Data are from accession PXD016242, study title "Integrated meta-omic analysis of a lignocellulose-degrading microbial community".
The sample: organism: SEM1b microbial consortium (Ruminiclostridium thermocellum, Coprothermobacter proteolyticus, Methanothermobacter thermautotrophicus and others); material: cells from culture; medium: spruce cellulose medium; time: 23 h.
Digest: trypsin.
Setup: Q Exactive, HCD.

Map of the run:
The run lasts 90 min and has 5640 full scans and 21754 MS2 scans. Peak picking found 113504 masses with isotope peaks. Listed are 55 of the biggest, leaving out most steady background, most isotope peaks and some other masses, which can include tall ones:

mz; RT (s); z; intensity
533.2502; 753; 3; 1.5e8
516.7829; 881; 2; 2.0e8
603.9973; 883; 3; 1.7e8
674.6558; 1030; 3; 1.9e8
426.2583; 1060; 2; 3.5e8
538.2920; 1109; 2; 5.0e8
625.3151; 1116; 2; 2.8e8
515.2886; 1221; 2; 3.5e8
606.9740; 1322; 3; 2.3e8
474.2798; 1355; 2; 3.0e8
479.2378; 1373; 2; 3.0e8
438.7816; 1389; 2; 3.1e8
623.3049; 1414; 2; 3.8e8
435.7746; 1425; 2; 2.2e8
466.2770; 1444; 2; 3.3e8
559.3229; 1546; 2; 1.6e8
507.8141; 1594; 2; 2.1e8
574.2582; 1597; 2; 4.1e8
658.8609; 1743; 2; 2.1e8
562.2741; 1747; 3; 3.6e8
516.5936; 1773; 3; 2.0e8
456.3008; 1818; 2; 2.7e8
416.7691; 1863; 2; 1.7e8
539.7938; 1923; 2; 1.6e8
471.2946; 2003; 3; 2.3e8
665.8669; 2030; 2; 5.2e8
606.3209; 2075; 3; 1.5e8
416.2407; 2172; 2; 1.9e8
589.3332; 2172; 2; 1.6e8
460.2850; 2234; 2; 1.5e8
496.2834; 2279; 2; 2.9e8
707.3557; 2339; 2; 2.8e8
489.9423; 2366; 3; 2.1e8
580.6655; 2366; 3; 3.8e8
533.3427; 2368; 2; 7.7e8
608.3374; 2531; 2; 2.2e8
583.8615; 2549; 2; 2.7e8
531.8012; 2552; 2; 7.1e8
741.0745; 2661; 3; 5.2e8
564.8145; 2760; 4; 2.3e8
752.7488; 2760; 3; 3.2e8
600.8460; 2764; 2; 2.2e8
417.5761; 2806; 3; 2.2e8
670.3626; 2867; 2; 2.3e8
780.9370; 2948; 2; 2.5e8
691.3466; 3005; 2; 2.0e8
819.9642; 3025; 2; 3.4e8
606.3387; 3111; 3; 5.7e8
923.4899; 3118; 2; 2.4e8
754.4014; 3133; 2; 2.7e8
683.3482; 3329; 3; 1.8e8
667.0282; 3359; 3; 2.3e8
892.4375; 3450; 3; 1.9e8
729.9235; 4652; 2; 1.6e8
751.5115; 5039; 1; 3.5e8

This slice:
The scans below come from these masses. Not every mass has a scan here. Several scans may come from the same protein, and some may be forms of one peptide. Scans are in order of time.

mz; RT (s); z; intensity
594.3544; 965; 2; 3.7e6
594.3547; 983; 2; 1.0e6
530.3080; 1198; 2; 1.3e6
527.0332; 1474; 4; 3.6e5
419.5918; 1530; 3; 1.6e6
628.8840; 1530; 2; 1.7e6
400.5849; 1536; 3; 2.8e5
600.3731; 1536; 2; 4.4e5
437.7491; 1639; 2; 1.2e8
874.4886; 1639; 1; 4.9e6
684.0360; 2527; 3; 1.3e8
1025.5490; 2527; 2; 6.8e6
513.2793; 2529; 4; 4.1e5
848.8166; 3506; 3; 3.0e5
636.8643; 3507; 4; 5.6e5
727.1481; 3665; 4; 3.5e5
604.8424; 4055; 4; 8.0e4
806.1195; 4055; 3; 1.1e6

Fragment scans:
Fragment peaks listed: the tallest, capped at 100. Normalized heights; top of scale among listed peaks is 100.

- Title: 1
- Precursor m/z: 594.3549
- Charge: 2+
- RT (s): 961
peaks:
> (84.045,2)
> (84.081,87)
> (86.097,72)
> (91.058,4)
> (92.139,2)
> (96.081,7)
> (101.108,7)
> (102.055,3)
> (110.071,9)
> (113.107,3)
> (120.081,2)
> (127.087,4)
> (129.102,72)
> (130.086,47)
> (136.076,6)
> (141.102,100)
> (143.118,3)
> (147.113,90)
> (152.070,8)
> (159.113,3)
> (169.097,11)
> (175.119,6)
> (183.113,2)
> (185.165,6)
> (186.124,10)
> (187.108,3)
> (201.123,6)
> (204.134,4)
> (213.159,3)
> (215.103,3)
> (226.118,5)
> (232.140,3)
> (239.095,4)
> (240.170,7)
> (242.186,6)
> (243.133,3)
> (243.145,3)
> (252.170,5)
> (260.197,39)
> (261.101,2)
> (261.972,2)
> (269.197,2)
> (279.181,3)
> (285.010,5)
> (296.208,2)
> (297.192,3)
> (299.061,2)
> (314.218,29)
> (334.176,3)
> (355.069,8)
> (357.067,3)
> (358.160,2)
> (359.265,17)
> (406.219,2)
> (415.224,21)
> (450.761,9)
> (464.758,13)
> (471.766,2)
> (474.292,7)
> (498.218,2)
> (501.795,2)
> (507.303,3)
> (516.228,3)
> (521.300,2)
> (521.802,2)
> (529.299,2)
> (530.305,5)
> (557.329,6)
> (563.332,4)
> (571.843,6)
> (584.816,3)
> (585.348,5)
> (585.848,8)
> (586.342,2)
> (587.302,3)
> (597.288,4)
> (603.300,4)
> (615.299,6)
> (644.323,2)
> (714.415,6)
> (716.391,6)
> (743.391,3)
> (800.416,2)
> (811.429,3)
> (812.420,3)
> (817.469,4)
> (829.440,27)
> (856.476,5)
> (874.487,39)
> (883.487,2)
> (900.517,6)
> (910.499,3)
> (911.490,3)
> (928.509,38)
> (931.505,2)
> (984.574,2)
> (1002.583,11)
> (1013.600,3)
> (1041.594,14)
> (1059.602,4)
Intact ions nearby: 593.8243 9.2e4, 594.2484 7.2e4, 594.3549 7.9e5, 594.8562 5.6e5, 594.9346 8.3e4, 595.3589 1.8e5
Likeliest peptide: [Carbamidomethyl]-KKGTLEDVIK
Estimated confidence: 45%
Other possibilities: K[Carbamidomethyl]KGTLEDVIK [30%]
Source protein: Malic protein NAD-binding protein (Cthe_0344, A3DCA3, Acetivibrio thermocellus), if the peptide is right
Fragment annotation for the leading candidate: 147.113 = y1+ | 84.081 = immonium K-NH3 | 86.097 = immonium L/I | 129.102 = y1-H2O+ | 130.086 = y1-NH3+ | 260.197 = y2+ | 874.487 = y8+ | 928.509 = b8+ | 314.218 = b2+ | 829.440 = b7+ | 415.224 = b7++ | 359.265 = y3+ | 1041.594 = b9+ | 464.758 = b8++ | 1002.583 = y9+ | 186.124 = b1+ | 474.292 = y4+ | 101.108 = immonium K | 714.415 = b6+ | 242.186 = y2-H2O+ | 900.517 = a8+ | 185.165 = internal VI-CO | 585.348 = parent-H2O++ | 856.476 = y8-H2O+ | 817.469 = y7+ | 910.499 = b8-H2O+ | 187.108 = internal DV-CO | 911.490 = b8-NH3+ | 102.055 = immonium E | 1013.600 = a9+ | 297.192 = b2-NH3+ | 215.103 = internal DV | 243.133 = internal LE | 811.429 = b7-H2O+ | 812.420 = b7-NH3+ | 213.159 = internal VI | 296.208 = b2-H2O+ | 358.160 = internal LED | 984.574 = y9-H2O+ | 501.795 = y9++ | 406.219 = b7-H2O++ | 521.802 = b9++ isotope | 521.300 = b9++ | 84.045 = immonium E-H2O

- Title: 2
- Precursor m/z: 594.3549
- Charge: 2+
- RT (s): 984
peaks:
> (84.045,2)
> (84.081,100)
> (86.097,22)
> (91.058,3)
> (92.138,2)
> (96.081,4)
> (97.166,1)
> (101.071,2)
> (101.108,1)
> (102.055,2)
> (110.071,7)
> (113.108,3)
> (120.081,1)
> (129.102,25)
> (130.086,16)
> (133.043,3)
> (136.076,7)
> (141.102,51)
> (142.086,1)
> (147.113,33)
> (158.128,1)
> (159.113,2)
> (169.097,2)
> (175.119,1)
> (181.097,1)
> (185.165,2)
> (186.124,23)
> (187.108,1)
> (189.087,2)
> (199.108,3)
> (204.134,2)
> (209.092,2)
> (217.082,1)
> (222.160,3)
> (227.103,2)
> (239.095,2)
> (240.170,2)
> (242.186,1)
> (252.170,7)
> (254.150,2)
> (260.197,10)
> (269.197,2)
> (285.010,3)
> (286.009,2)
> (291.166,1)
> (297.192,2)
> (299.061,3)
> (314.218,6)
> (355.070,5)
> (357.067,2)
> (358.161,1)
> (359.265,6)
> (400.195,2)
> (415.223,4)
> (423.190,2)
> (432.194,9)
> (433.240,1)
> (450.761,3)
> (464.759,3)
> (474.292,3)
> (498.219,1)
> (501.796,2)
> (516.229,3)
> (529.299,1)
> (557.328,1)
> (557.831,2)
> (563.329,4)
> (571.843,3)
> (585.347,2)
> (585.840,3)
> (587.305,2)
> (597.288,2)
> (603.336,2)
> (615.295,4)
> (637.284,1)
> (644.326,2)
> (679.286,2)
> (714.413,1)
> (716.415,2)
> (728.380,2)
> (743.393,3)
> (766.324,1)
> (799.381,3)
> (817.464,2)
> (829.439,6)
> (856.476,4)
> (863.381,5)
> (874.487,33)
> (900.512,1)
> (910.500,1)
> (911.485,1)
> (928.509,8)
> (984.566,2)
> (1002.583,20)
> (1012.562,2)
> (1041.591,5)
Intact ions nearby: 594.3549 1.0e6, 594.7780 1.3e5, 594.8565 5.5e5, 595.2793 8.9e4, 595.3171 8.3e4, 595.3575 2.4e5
Likeliest peptide: [Carbamidomethyl]-KKGTLEDVIK
Estimated confidence: 50%
Other possibilities: K[Carbamidomethyl]KGTLEDVIK [40%]
Source protein: Malic protein NAD-binding protein (Cthe_0344, A3DCA3, Acetivibrio thermocellus)
Fragment annotation for the leading candidate: 84.081 = immonium K-NH3 | 874.487 = y8+ | 147.113 = y1+ | 129.102 = y1-H2O+ | 186.124 = b1+ | 86.097 = immonium L/I | 1002.583 = y9+ | 130.086 = y1-NH3+ | 260.197 = y2+ | 928.509 = b8+ | 829.439 = b7+ | 314.218 = b2+ | 359.265 = y3+ | 1041.591 = b9+ | 856.476 = y8-H2O+ | 415.223 = b7++ | 585.840 = parent-NH3++ | 474.292 = y4+ | 464.759 = b8++ | 102.055 = immonium E | 603.336 = y5+ | 501.796 = y9++ | 817.464 = y7+ | 716.415 = y6+ | 84.045 = immonium E-H2O | 297.192 = b2-NH3+ | 984.566 = y9-H2O+ | 585.347 = parent-H2O++ | 358.161 = internal LED | 158.128 = a1+ | 714.413 = b6+ | 101.108 = immonium K | 242.186 = y2-H2O+ | 910.500 = b8-H2O+ | 911.485 = b8-NH3+ | 900.512 = a8+

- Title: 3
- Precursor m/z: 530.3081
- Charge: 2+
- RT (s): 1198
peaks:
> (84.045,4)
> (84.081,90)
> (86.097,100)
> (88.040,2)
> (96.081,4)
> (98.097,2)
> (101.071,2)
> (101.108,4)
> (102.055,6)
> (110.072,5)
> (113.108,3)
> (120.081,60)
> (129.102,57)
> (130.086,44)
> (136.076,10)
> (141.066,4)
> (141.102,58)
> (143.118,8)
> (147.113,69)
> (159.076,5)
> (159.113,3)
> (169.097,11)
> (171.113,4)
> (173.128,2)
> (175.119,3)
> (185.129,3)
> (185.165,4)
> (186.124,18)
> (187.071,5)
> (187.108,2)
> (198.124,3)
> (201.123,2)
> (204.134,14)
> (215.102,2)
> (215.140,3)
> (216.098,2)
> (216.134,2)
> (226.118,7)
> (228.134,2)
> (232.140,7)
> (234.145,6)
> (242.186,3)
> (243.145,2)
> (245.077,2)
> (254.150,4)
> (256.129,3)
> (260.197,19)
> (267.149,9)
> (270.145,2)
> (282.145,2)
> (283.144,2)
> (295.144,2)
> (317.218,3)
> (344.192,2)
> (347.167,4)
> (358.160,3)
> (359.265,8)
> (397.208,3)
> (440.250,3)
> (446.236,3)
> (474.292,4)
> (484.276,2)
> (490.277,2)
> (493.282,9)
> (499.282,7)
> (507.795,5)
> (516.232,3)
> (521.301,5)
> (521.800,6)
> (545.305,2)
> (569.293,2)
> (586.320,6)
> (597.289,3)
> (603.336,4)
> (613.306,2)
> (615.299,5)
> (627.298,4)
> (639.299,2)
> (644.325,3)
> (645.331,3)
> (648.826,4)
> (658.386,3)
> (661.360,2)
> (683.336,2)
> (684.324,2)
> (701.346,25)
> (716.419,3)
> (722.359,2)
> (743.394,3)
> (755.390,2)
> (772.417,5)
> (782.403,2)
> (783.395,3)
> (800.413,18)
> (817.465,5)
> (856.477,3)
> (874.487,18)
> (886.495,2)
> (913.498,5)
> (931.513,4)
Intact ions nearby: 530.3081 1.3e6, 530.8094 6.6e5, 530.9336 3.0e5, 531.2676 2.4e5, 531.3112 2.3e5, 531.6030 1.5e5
Likeliest peptide: K[Carbamidomethyl]GTLEDVIK
Estimated confidence: 75%
Other possibilities: [Carbamidomethyl]-KGTLEDVIK [15%]
Source protein: Malic protein NAD-binding protein (Cthe_0344, A3DCA3, Acetivibrio thermocellus)
Fragment annotation for the leading candidate: 86.097 = immonium L/I | 84.081 = immonium K-NH3 | 147.113 = y1+ | 129.102 = y1-H2O+ | 130.086 = y1-NH3+ | 701.346 = b6+ | 260.197 = y2+ | 874.487 = y8+ | 800.413 = b7+ | 359.265 = y3+ | 226.118 = b2-NH3+ | 102.055 = immonium E | 521.800 = parent-H2O++ isotope | 586.320 = b5+ | 521.301 = parent-H2O++ | 913.498 = b8+ | 817.465 = y7+ | 772.417 = a7+ | 159.076 = internal GT | 603.336 = y5+ | 474.292 = y4+ | 101.108 = immonium K | 84.045 = immonium E-H2O | 141.066 = internal GT-H2O | 242.186 = y2-H2O+ | 358.160 = internal LED | 215.140 = internal TL | 440.250 = b4-NH3+ | 716.419 = y6+ | 856.477 = y8-H2O+ | 783.395 = b7-NH3+ | 243.145 = b2+ | 187.108 = internal DV-CO | 782.403 = b7-H2O+ | 684.324 = b6-NH3+ | 215.102 = internal DV | 344.192 = b3+ | 88.040 = immonium D | 683.336 = b6-H2O+ | 245.077 = internal ED | 569.293 = b5-NH3+

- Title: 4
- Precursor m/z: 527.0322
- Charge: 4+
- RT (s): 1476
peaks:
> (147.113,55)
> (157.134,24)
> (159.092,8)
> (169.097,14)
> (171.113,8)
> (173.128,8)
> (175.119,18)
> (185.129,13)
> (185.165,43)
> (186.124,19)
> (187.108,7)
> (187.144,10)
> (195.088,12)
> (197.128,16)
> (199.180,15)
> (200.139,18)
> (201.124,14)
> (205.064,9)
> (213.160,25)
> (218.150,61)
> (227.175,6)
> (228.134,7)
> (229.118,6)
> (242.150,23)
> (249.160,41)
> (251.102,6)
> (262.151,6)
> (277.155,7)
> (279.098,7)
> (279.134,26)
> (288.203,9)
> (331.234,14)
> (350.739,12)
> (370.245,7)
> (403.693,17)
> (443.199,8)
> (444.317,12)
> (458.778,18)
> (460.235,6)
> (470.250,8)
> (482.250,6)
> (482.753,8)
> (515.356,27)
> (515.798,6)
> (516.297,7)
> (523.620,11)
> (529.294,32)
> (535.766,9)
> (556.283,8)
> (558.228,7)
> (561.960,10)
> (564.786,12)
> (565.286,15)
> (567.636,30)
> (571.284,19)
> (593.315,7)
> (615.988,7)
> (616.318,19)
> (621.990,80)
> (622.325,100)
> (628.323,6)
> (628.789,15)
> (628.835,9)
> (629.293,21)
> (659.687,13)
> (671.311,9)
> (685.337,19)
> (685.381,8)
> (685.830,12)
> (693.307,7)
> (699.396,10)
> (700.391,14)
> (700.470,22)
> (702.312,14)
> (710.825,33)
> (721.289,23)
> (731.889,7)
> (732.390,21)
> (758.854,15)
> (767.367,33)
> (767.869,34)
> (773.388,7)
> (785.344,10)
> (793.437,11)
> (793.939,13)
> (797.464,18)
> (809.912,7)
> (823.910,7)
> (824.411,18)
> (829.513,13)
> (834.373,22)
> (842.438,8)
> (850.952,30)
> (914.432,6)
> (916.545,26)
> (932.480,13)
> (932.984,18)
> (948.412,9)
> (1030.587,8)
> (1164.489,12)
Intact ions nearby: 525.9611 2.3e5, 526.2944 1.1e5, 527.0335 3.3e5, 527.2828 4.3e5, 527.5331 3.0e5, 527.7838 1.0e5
Likeliest peptide: GAIYDGRDNLNSEK[Carbamidomethyl]ALIAK
Estimated confidence: 75%
Source protein: Malic protein NAD-binding protein (Cthe_0344, A3DCA3, Acetivibrio thermocellus), if the peptide is right
Fragment annotation: 622.325 = y16+++ isotope | 621.990 = y16+++ | 218.150 = y2+ | 147.113 = y1+ | 529.294 = y14+++ | 850.952 = y15++ | 567.636 = y15+++ | 515.356 = y5+ | 916.545 = y8+ | 242.150 = b3+ | 700.470 = y6+ | 200.139 = y2-H2O+ | 932.984 = y16++ isotope | 458.778 = y8++ | 331.234 = y3+ | 201.124 = y2-NH3+ | 793.939 = y14++ isotope | 932.480 = y16++ | 659.687 = y17+++ | 829.513 = y7+ | 350.739 = y6++ | 444.317 = y4+ | 793.437 = y14++ | 842.438 = y15-NH3++ | 1030.587 = y9+ | 443.199 = internal GRDN | 516.297 = y9++ isotope | 370.245 = internal K[Carbamidomethyl]AL | 515.798 = y9++

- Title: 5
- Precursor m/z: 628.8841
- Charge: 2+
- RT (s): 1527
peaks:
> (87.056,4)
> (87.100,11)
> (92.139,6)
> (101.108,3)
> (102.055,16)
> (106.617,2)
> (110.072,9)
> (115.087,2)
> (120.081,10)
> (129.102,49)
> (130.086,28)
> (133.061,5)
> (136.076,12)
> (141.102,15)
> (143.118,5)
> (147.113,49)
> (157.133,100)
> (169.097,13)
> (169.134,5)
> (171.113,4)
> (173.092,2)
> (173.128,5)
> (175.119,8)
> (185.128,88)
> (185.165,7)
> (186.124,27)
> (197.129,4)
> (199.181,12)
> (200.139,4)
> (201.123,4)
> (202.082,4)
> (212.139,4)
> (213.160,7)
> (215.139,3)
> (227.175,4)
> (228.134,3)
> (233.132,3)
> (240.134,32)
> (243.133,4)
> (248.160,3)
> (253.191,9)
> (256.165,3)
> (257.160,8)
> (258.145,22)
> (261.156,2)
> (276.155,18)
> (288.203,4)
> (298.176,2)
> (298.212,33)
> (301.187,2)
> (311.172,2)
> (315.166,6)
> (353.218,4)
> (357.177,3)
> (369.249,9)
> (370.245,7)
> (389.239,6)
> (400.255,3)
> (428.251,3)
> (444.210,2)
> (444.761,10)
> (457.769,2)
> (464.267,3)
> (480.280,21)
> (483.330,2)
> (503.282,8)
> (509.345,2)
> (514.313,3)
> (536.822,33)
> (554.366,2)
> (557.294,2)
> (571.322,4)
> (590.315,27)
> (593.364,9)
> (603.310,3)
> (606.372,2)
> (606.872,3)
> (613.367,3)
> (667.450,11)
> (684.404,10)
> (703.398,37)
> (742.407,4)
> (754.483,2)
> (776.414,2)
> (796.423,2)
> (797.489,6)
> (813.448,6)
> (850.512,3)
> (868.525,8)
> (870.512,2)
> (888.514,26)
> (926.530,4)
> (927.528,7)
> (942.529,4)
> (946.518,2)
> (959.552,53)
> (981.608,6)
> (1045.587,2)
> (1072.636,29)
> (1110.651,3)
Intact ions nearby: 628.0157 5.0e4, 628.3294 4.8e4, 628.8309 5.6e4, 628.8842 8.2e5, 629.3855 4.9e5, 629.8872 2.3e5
Likeliest peptide: ALIAK[Carbamidomethyl]ISNLEK
Estimated confidence: 90%
Source protein: Malic protein NAD-binding protein (Cthe_0344, A3DCA3, Acetivibrio thermocellus)
Fragment annotation: 157.133 = a2+ | 185.128 = b2+ | 959.552 = y8+ | 129.102 = y1-H2O+ | 147.113 = y1+ | 703.398 = y6+ | 298.212 = b3+ | 536.822 = y9++ | 1072.636 = y9+ | 130.086 = y1-NH3+ | 590.315 = y5+ | 888.514 = y7+ | 258.145 = y2-H2O+ | 480.280 = y8++ | 276.155 = y2+ | 102.055 = immonium E | 199.181 = internal LI-CO | 667.450 = b6+ | 444.761 = y7++ | 369.249 = b4+ | 593.364 = y10++ | 257.160 = internal AK[Carbamidomethyl] | 503.282 = y4+ | 868.525 = b8+ | 370.245 = internal IAK[Carbamidomethyl] | 315.166 = internal ISN | 981.608 = b9+ | 389.239 = y3+ | 173.128 = internal IS-CO | 227.175 = internal LI | 201.123 = internal IS | 202.082 = internal SN | 87.056 = immonium N | 200.139 = internal NL-CO | 942.529 = y8-NH3+ | 243.133 = internal LE | 1110.651 = b10+ | 215.139 = internal LE-CO | 228.134 = internal NL | 850.512 = b8-H2O+ | 101.108 = immonium K | 428.251 = internal ISNL | 357.177 = internal NLE | 483.330 = internal LIAK[Carbamidomethyl] | 754.483 = b7+ | 554.366 = b5+ | 444.210 = internal SNLE | 870.512 = y7-H2O+

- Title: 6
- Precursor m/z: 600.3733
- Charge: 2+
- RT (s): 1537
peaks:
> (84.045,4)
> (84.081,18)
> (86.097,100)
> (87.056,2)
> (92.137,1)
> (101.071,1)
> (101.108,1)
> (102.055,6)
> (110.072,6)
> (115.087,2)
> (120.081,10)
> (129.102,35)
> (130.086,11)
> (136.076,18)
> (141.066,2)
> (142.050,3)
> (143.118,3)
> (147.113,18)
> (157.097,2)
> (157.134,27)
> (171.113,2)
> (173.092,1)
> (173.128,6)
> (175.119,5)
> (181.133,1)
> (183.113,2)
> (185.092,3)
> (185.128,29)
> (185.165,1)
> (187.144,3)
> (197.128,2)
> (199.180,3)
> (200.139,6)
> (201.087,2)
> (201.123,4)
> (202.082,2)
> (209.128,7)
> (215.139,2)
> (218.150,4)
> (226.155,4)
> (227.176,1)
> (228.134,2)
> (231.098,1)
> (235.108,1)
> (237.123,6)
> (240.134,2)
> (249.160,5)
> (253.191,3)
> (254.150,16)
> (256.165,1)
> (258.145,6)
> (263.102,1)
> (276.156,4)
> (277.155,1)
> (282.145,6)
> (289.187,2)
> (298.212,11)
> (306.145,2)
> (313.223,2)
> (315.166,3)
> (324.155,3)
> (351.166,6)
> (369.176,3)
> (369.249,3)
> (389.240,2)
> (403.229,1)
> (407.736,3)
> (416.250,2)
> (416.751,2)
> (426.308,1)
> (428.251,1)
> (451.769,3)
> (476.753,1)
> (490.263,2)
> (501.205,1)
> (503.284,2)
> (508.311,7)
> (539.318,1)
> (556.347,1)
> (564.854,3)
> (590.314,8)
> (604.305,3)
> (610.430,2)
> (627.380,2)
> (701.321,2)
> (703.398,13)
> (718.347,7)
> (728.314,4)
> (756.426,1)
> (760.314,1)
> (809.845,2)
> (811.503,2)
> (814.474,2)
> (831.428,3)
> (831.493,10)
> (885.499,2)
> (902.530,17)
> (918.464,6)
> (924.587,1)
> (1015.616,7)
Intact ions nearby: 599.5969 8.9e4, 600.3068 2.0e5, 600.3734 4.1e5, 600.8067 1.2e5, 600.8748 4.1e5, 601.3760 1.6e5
Relative to scan 5, the neutral mass is about 57.02 Da lighter. Shared peaks include scan 5's b3+, b4+, y1+, y2+, y3+, y4+, y5+ and y6+. Shifted by that mass, divided by the ion's charge: that scan's b6+ to 610.430, b8+ to 811.503, b9+ to 924.587, y7+ to 831.493, y7++ to 416.250.
Likeliest peptide: ALIAKISNLEK
Estimated confidence: 99%
Source protein: Malic protein NAD-binding protein (Cthe_0344, A3DCA3, Acetivibrio thermocellus)
Fragment annotation: 86.097 = immonium L/I | 129.102 = y1-H2O+ | 185.128 = b2+ | 157.134 = a2+ | 147.113 = y1+ | 84.081 = immonium K-NH3 | 902.530 = y8+ | 703.398 = y6+ | 298.212 = b3+ | 130.086 = y1-NH3+ | 831.493 = y7+ | 590.314 = y5+ | 1015.616 = y9+ | 508.311 = y9++ | 200.139 = internal AK | 258.145 = y2-H2O+ | 173.128 = internal IS-CO | 102.055 = immonium E | 276.156 = y2+ | 201.123 = internal IS | 84.045 = immonium E-H2O | 451.769 = y8++ | 315.166 = internal ISN | 199.180 = internal LI-CO | 564.854 = y10++ | 369.249 = b4+ | 407.736 = y7-NH3++ | 87.056 = immonium N | 416.751 = y7++ isotope | 416.250 = y7++ | 313.223 = internal IAK | 610.430 = b6+ | 885.499 = y8-NH3+ | 814.474 = y7-NH3+ | 183.113 = internal IS-H2O | 811.503 = b8+ | 503.284 = y4+ | 228.134 = internal NL | 389.240 = y3+ | 202.082 = internal SN | 101.108 = immonium K | 426.308 = internal LIAK | 428.251 = internal ISNL | 924.587 = b9+ | 227.176 = internal LI

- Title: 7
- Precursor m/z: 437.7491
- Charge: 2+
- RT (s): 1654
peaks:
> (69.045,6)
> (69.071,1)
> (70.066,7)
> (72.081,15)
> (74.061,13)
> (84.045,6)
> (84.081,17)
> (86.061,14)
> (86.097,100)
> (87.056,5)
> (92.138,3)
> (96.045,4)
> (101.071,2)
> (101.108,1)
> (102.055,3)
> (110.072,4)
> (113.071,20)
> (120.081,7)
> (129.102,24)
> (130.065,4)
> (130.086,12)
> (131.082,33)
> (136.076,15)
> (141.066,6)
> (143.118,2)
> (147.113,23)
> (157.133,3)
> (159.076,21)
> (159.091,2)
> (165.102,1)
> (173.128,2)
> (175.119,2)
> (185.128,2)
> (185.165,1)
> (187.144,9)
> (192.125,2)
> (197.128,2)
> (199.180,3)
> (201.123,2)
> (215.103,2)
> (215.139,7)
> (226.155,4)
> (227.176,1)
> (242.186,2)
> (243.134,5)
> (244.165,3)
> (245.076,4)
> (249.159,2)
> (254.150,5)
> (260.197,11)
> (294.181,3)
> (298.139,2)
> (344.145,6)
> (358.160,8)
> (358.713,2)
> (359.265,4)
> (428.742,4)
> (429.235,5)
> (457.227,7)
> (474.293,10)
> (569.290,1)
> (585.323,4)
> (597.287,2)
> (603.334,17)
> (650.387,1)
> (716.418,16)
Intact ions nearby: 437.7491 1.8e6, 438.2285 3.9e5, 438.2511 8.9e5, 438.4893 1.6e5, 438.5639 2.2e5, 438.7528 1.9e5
Likeliest peptide: GTLEDVIK
Estimated confidence: 99%
Source protein: Malic protein NAD-binding protein (Cthe_0344, A3DCA3, Acetivibrio thermocellus)
Fragment annotation: 86.097 = immonium L/I | 131.082 = a2+ | 129.102 = y1-H2O+ | 147.113 = y1+ | 159.076 = b2+ | 84.081 = immonium K-NH3 | 603.334 = y5+ | 716.418 = y6+ | 72.081 = immonium V | 74.061 = immonium T | 130.086 = y1-NH3+ | 260.197 = y2+ | 474.293 = y4+ | 187.144 = internal TL-CO | 358.160 = internal LED | 215.139 = internal TL | 457.227 = internal LEDV | 344.145 = internal EDV | 141.066 = b2-H2O+ | 84.045 = immonium E-H2O | 429.235 = parent-NH3++ | 254.150 = b3-H2O+ | 243.134 = internal LE | 359.265 = y3+ | 428.742 = parent-H2O++ | 245.076 = internal ED | 585.323 = y5-H2O+ | 102.055 = immonium E | 244.165 = a3+ | 215.103 = internal DV | 597.287 = b6-H2O+ | 242.186 = y2-H2O+ | 358.713 = y6++ | 197.128 = internal TL-H2O | 101.108 = immonium K

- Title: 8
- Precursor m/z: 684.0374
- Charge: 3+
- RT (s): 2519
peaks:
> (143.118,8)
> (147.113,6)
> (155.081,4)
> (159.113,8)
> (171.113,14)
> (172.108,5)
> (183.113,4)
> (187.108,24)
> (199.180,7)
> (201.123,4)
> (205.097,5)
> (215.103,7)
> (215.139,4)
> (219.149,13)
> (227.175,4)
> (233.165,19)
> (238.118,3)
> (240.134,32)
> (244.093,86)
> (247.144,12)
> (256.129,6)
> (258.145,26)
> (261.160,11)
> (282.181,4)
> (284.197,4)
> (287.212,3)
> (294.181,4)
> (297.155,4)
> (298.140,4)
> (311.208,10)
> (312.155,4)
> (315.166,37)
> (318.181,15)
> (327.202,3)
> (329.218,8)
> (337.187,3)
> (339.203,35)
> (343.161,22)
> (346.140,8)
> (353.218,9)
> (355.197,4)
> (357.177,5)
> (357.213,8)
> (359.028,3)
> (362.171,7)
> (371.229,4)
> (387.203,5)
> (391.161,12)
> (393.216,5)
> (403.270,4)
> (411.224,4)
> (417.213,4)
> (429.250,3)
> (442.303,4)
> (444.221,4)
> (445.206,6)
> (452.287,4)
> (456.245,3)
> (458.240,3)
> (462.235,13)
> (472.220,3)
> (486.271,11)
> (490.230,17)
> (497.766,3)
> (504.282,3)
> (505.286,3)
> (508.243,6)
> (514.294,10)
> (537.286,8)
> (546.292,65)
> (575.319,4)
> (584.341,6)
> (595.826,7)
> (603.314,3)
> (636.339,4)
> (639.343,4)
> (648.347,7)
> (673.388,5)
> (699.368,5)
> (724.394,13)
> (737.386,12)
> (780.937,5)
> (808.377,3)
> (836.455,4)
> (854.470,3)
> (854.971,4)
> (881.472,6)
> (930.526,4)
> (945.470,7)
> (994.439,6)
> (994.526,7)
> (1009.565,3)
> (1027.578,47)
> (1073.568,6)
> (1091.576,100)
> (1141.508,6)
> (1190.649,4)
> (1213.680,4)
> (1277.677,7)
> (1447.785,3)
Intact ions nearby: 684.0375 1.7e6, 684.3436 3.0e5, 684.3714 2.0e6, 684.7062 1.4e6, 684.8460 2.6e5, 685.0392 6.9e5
Likeliest peptide: GADVFIGLSVPGTVTKDM[Oxidation]VK
Estimated confidence: 99%
Source protein: Malic protein NAD-binding protein (Cthe_0344, A3DCA3, Acetivibrio thermocellus)
Fragment annotation: 1091.576 = y10+ | 244.093 = b3+ | 546.292 = y10++ | 1027.578 = y10-CH4SO+ | 315.166 = a4+ | 240.134 = internal GLS-H2O | 258.145 = internal GLS | 343.161 = b4+ | 490.230 = b5+ | 318.181 = internal FIG | 724.394 = y14++ | 462.235 = a5+ | 737.386 = y6+ | 514.294 = y10-CH4SO++ | 357.213 = internal GLSV | 537.286 = y10-H2O++ | 329.218 = y3-CH4SO+ | 362.171 = internal DVF | 994.526 = y9+ | 1277.677 = y12+ | 595.826 = y11++ | 256.129 = internal PGT | 1073.568 = y10-H2O+ | 147.113 = y1+ | 584.341 = internal PGTVTK | 508.243 = y4+ | 780.937 = y15++ | 393.216 = y3+ | 673.388 = y6-CH4SO+ | 355.197 = internal VPGT | 836.455 = y7+ | 636.339 = y5+ | 371.229 = internal IGLS | 639.343 = y12++ | 854.971 = y16++ isotope | 930.526 = y9-CH4SO+ | 284.197 = internal IGL | 575.319 = a6+ | 1190.649 = y11+ | 1213.680 = y12-CH4SO+ | 1447.785 = y14+ | 456.245 = internal PGTVT | 854.470 = y16++ | 497.766 = y9++ | 603.314 = b6+ | 238.118 = internal PGT-H2O | 472.220 = b5-H2O+

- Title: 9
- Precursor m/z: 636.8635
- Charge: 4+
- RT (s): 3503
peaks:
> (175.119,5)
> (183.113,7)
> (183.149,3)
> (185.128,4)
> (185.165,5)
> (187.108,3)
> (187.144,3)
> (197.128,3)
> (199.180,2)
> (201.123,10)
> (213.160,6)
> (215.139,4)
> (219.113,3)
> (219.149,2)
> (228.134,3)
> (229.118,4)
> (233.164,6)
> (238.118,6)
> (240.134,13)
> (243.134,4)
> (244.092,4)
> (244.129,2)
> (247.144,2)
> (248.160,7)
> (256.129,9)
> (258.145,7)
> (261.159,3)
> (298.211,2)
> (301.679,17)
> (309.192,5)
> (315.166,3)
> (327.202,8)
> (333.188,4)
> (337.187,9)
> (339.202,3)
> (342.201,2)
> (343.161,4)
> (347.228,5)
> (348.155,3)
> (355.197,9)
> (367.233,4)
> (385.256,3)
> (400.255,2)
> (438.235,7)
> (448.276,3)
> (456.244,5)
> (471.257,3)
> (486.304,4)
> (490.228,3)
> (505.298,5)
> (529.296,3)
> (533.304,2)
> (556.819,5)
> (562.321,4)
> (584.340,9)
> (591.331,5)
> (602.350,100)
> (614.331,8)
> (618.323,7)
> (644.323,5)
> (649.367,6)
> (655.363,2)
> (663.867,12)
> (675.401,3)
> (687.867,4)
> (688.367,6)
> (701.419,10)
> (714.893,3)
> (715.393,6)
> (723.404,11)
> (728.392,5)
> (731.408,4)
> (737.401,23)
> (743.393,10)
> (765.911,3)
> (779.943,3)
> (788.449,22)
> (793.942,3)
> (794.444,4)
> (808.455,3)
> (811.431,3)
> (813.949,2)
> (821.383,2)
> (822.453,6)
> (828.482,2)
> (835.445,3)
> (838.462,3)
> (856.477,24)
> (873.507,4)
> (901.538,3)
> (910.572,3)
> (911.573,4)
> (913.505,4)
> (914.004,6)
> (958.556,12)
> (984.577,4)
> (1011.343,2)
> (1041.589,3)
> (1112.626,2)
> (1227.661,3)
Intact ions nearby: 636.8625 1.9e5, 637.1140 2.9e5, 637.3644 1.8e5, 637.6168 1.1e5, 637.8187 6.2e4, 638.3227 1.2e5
Likeliest peptide: KGTLEDVIKGADVFIGLSVPGTVTK
Estimated confidence: 99%
Source protein: Malic protein NAD-binding protein (Cthe_0344, A3DCA3, Acetivibrio thermocellus)
Fragment annotation: 602.350 = y6+ | 856.477 = b8+ | 737.401 = b14++ | 788.449 = y8+ | 301.679 = y6++ | 240.134 = internal GLS-H2O | 663.867 = b13++ | 958.556 = y10+ | 201.123 = internal LS | 743.393 = b7+ | 701.419 = y7+ | 355.197 = internal VPGT | 256.129 = internal PGT | 584.340 = y6-H2O+ | 614.331 = b12++ | 258.145 = internal GLS | 183.113 = internal LS-H2O | 248.160 = y2+ | 238.118 = internal PGT-H2O | 822.453 = b16++ | 213.160 = internal VI | 715.393 = a7+ | 233.164 = internal FI-CO | 914.004 = b18-NH3++ | 556.819 = b11++ | 185.165 = internal VI-CO | 505.298 = y5+ | 456.244 = internal PGTVT | 644.323 = b6+ | 728.392 = b14-H2O++ | 347.228 = y3+ | 343.161 = internal GADV | 794.444 = b15++ isotope | 244.092 = internal GAD | 984.577 = b9+ | 243.134 = internal LE | 215.139 = internal TL | 913.505 = b18-H2O++ | 187.108 = internal SV | 793.942 = b15++ | 187.144 = internal TL-CO | 197.128 = internal VP | 529.296 = b5+ | 1041.589 = b10+ | 838.462 = b8-H2O+ | 261.159 = internal FI | 901.538 = y9+ | 1227.661 = b12+ | 448.276 = y4+ | 219.149 = internal VF-CO | 1112.626 = b11+ | 247.144 = internal VF | 828.482 = a8+ | 400.255 = b4+

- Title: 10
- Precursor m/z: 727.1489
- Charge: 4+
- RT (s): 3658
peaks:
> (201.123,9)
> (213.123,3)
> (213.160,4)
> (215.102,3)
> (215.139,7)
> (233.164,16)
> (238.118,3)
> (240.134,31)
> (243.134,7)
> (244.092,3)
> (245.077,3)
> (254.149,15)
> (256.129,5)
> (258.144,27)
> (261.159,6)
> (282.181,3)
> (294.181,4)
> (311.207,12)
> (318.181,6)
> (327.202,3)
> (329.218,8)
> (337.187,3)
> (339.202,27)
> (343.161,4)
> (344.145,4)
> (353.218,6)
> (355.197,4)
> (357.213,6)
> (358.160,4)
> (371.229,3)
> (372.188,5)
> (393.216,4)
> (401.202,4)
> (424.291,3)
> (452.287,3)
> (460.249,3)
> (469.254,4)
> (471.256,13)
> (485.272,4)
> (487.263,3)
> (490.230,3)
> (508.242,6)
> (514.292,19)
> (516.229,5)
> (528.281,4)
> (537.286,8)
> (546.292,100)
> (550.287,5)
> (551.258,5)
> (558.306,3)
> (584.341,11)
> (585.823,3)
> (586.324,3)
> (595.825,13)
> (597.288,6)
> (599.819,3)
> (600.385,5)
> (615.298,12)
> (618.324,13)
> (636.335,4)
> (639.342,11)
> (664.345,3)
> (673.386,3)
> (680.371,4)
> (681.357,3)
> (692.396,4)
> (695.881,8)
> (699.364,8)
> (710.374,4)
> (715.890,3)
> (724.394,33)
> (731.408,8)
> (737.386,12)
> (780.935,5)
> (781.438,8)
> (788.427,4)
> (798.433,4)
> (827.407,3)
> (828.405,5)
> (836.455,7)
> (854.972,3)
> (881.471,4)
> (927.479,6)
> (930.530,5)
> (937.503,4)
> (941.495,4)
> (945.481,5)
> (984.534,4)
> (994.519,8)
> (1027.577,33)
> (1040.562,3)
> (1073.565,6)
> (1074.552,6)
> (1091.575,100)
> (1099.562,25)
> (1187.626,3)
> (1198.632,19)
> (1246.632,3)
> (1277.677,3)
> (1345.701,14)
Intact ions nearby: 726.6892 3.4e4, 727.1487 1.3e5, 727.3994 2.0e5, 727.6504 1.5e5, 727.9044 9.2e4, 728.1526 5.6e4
Compared with scan 8, this peptide measures about 855.48 Da heavier. The peaks in common include that scan's y9+, y10+, y10++, y11++, y12+, y12++, y14++ and y15++. Moved by the same mass: that scan's b3+ to 1099.562 (b11+ here), b4+ to 1198.632 (b12+ here), b5+ to 1345.701 (b13+ here).
Likeliest peptide: GTLEDVIKGADVFIGLSVPGTVTKDM[Oxidation]VK
Estimated confidence: 99%
Source protein: Malic protein NAD-binding protein (Cthe_0344, A3DCA3, Acetivibrio thermocellus)
Fragment annotation: 546.292 = y10++ | 1091.575 = y10+ | 1027.577 = y10-CH4SO+ | 724.394 = y14++ | 240.134 = internal GLS-H2O | 258.144 = internal GLS | 1099.562 = b11+ | 1198.632 = b12+ | 514.292 = y10-CH4SO++ | 233.164 = internal FI-CO | 254.149 = b3-H2O+ | 1345.701 = b13+ | 595.825 = y11++ | 618.324 = y5-H2O+ | 615.298 = b6+ | 737.386 = y6+ | 639.342 = y12++ | 584.341 = internal PGTVTK | 201.123 = internal LS | 695.881 = y13++ | 781.438 = y15++ isotope | 994.519 = y9+ | 537.286 = y10-H2O++ | 329.218 = y3-CH4SO+ | 243.134 = internal LE | 836.455 = y7+ | 215.139 = internal TL | 357.213 = internal GLSV | 318.181 = internal FIG | 597.288 = b6-H2O+ | 1074.552 = y10-NH3+ | 1073.565 = y10-H2O+ | 261.159 = internal FI | 508.242 = y4+ | 780.935 = y15++ | 256.129 = internal PGT | 372.188 = internal KGAD | 550.287 = b11++ | 930.530 = y9-CH4SO+ | 516.229 = b5+ | 937.503 = y8+ | 358.160 = internal LED | 636.335 = y5+ | 692.396 = y14-CH4SO++ | 393.216 = y3+ | 710.374 = b7-H2O+ | 355.197 = internal VPGT | 469.254 = y8++ | 401.202 = b4+ | 213.160 = internal VI | 343.161 = internal GADV | 984.534 = b10+ | 344.145 = internal EDV | 490.230 = y4-H2O+ | 664.345 = b13-H2O++ | 1277.677 = y12+ | 673.386 = y6-CH4SO+ | 245.077 = internal ED | 244.092 = internal GAD | 371.229 = internal IGLS | 238.118 = internal PGT-H2O | 460.249 = y8-H2O++ | 599.819 = b12++ | 215.102 = internal DV

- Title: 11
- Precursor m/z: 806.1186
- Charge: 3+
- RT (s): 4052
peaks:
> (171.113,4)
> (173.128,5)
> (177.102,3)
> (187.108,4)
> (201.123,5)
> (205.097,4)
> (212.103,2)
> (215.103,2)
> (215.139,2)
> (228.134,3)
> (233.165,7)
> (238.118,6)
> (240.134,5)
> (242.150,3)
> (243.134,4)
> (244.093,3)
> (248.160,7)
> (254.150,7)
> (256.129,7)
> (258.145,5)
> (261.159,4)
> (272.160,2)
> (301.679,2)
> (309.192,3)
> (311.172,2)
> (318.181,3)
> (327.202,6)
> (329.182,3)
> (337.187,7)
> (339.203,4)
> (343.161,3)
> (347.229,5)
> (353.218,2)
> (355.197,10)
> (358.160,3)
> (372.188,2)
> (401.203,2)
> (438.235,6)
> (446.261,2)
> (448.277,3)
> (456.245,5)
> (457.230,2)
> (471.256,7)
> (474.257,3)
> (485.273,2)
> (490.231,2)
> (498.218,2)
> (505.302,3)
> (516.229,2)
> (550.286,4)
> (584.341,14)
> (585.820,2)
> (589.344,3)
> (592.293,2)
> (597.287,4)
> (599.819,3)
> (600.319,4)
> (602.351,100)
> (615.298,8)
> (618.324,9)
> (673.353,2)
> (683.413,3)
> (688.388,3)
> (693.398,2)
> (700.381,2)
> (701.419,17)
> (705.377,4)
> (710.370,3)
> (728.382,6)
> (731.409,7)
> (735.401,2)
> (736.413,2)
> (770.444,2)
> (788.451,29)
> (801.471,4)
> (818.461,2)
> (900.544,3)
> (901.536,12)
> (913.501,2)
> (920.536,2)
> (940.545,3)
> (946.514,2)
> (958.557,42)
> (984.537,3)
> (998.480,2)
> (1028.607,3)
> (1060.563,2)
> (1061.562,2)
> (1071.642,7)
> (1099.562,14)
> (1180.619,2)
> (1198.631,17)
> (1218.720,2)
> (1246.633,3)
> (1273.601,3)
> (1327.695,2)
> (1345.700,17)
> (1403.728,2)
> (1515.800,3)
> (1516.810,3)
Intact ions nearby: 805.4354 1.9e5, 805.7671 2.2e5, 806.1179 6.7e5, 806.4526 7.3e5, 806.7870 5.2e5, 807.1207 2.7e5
Compared with scan 9, this peptide measures about 128.09 Da lighter. Recurring here: scan 9's y4+, y5+, y6+, y6++, y7+, y8+, y9+ and y10+. Moved by the same mass: scan 9's b4+ to 272.160 (b3+ here), b5+ to 401.203 (b4+ here), b6+ to 516.229 (b5+ here), b7+ to 615.298 (b6+ here), b8+ to 728.382 (b7+ here).
Likeliest peptide: GTLEDVIKGADVFIGLSVPGTVTK
Estimated confidence: 99%
Source protein: Malic protein NAD-binding protein (Cthe_0344, A3DCA3, Acetivibrio thermocellus)
Fragment annotation: 602.351 = y6+ | 958.557 = y10+ | 788.451 = y8+ | 701.419 = y7+ | 1198.631 = b12+ | 1345.700 = b13+ | 1099.562 = b11+ | 584.341 = y6-H2O+ | 901.536 = y9+ | 355.197 = internal VPGT | 615.298 = b6+ | 233.165 = internal FI-CO | 254.150 = b3-H2O+ | 248.160 = y2+ | 256.129 = internal PGT | 1071.642 = y11+ | 728.382 = b7+ | 238.118 = internal PGT-H2O | 258.145 = internal GLS | 240.134 = internal GLS-H2O | 456.245 = internal PGTVT | 347.229 = y3+ | 201.123 = internal LS | 173.128 = internal LS-CO | 550.286 = b11++ | 171.113 = internal IG | 187.108 = internal SV | 597.287 = b6-H2O+ | 243.134 = internal LE | 261.159 = internal FI | 600.319 = b12++ isotope | 599.819 = b12++ | 984.537 = b10+ | 244.093 = internal GAD | 710.370 = b7-H2O+ | 318.181 = internal FIG | 448.277 = y4+ | 1516.810 = b15+ isotope | 343.161 = internal GADV | 1515.800 = b15+ | 505.302 = y5+ | 358.160 = internal LED | 940.545 = y10-H2O+ | 683.413 = y7-H2O+ | 401.203 = b4+ | 516.229 = b5+ | 372.188 = internal KGAD | 1327.695 = b13-H2O+ | 215.103 = internal DV | 673.353 = b13++ | 215.139 = internal TL | 770.444 = y8-H2O+ | 301.679 = y6++ | 1218.720 = y12+ | 1180.619 = b12-H2O+ | 272.160 = b3+ | 498.218 = b5-H2O+ | 913.501 = b9+ | 457.230 = internal LEDV

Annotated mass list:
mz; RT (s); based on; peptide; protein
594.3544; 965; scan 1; [Carbamidomethyl]-KKGTLEDVIK (only a guess); Malic protein NAD-binding protein (A3DCA3), if the peptide is right
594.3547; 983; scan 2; [Carbamidomethyl]-KKGTLEDVIK (site uncertain); Malic protein NAD-binding protein (A3DCA3)
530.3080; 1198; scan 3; K[Carbamidomethyl]GTLEDVIK (site uncertain); Malic protein NAD-binding protein (A3DCA3)
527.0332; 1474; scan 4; GAIYDGRDNLNSEK[Carbamidomethyl]ALIAK (uncertain); Malic protein NAD-binding protein (A3DCA3), if the peptide is right
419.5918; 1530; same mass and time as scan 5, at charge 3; ALIAK[Carbamidomethyl]ISNLEK; Malic protein NAD-binding protein (A3DCA3)
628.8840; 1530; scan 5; ALIAK[Carbamidomethyl]ISNLEK; Malic protein NAD-binding protein (A3DCA3)
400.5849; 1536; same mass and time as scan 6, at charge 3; ALIAKISNLEK; Malic protein NAD-binding protein (A3DCA3)
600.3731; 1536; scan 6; ALIAKISNLEK; Malic protein NAD-binding protein (A3DCA3)
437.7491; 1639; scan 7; GTLEDVIK; Malic protein NAD-binding protein (A3DCA3)
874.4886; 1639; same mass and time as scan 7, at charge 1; GTLEDVIK; Malic protein NAD-binding protein (A3DCA3)
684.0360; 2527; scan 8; GADVFIGLSVPGTVTKDM[Oxidation]VK; Malic protein NAD-binding protein (A3DCA3)
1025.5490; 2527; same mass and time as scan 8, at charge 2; GADVFIGLSVPGTVTKDM[Oxidation]VK; Malic protein NAD-binding protein (A3DCA3)
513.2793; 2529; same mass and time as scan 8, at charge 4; GADVFIGLSVPGTVTKDM[Oxidation]VK; Malic protein NAD-binding protein (A3DCA3)
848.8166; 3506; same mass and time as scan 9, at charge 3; KGTLEDVIKGADVFIGLSVPGTVTK; Malic protein NAD-binding protein (A3DCA3)
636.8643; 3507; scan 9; KGTLEDVIKGADVFIGLSVPGTVTK; Malic protein NAD-binding protein (A3DCA3)
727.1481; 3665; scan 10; GTLEDVIKGADVFIGLSVPGTVTKDM[Oxidation]VK; Malic protein NAD-binding protein (A3DCA3)
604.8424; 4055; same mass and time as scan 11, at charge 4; GTLEDVIKGADVFIGLSVPGTVTK; Malic protein NAD-binding protein (A3DCA3)
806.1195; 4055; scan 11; GTLEDVIKGADVFIGLSVPGTVTK; Malic protein NAD-binding protein (A3DCA3)

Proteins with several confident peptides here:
- Scans 2, 3, 5, 6, 7, 8, 9, 10 and 11: 8 peptides of Malic protein NAD-binding protein (Cthe_0344, A3DCA3, Acetivibrio thermocellus). These scans cover residues 232-272 of its 390 residues. Scans 1 and 4 may belong here too.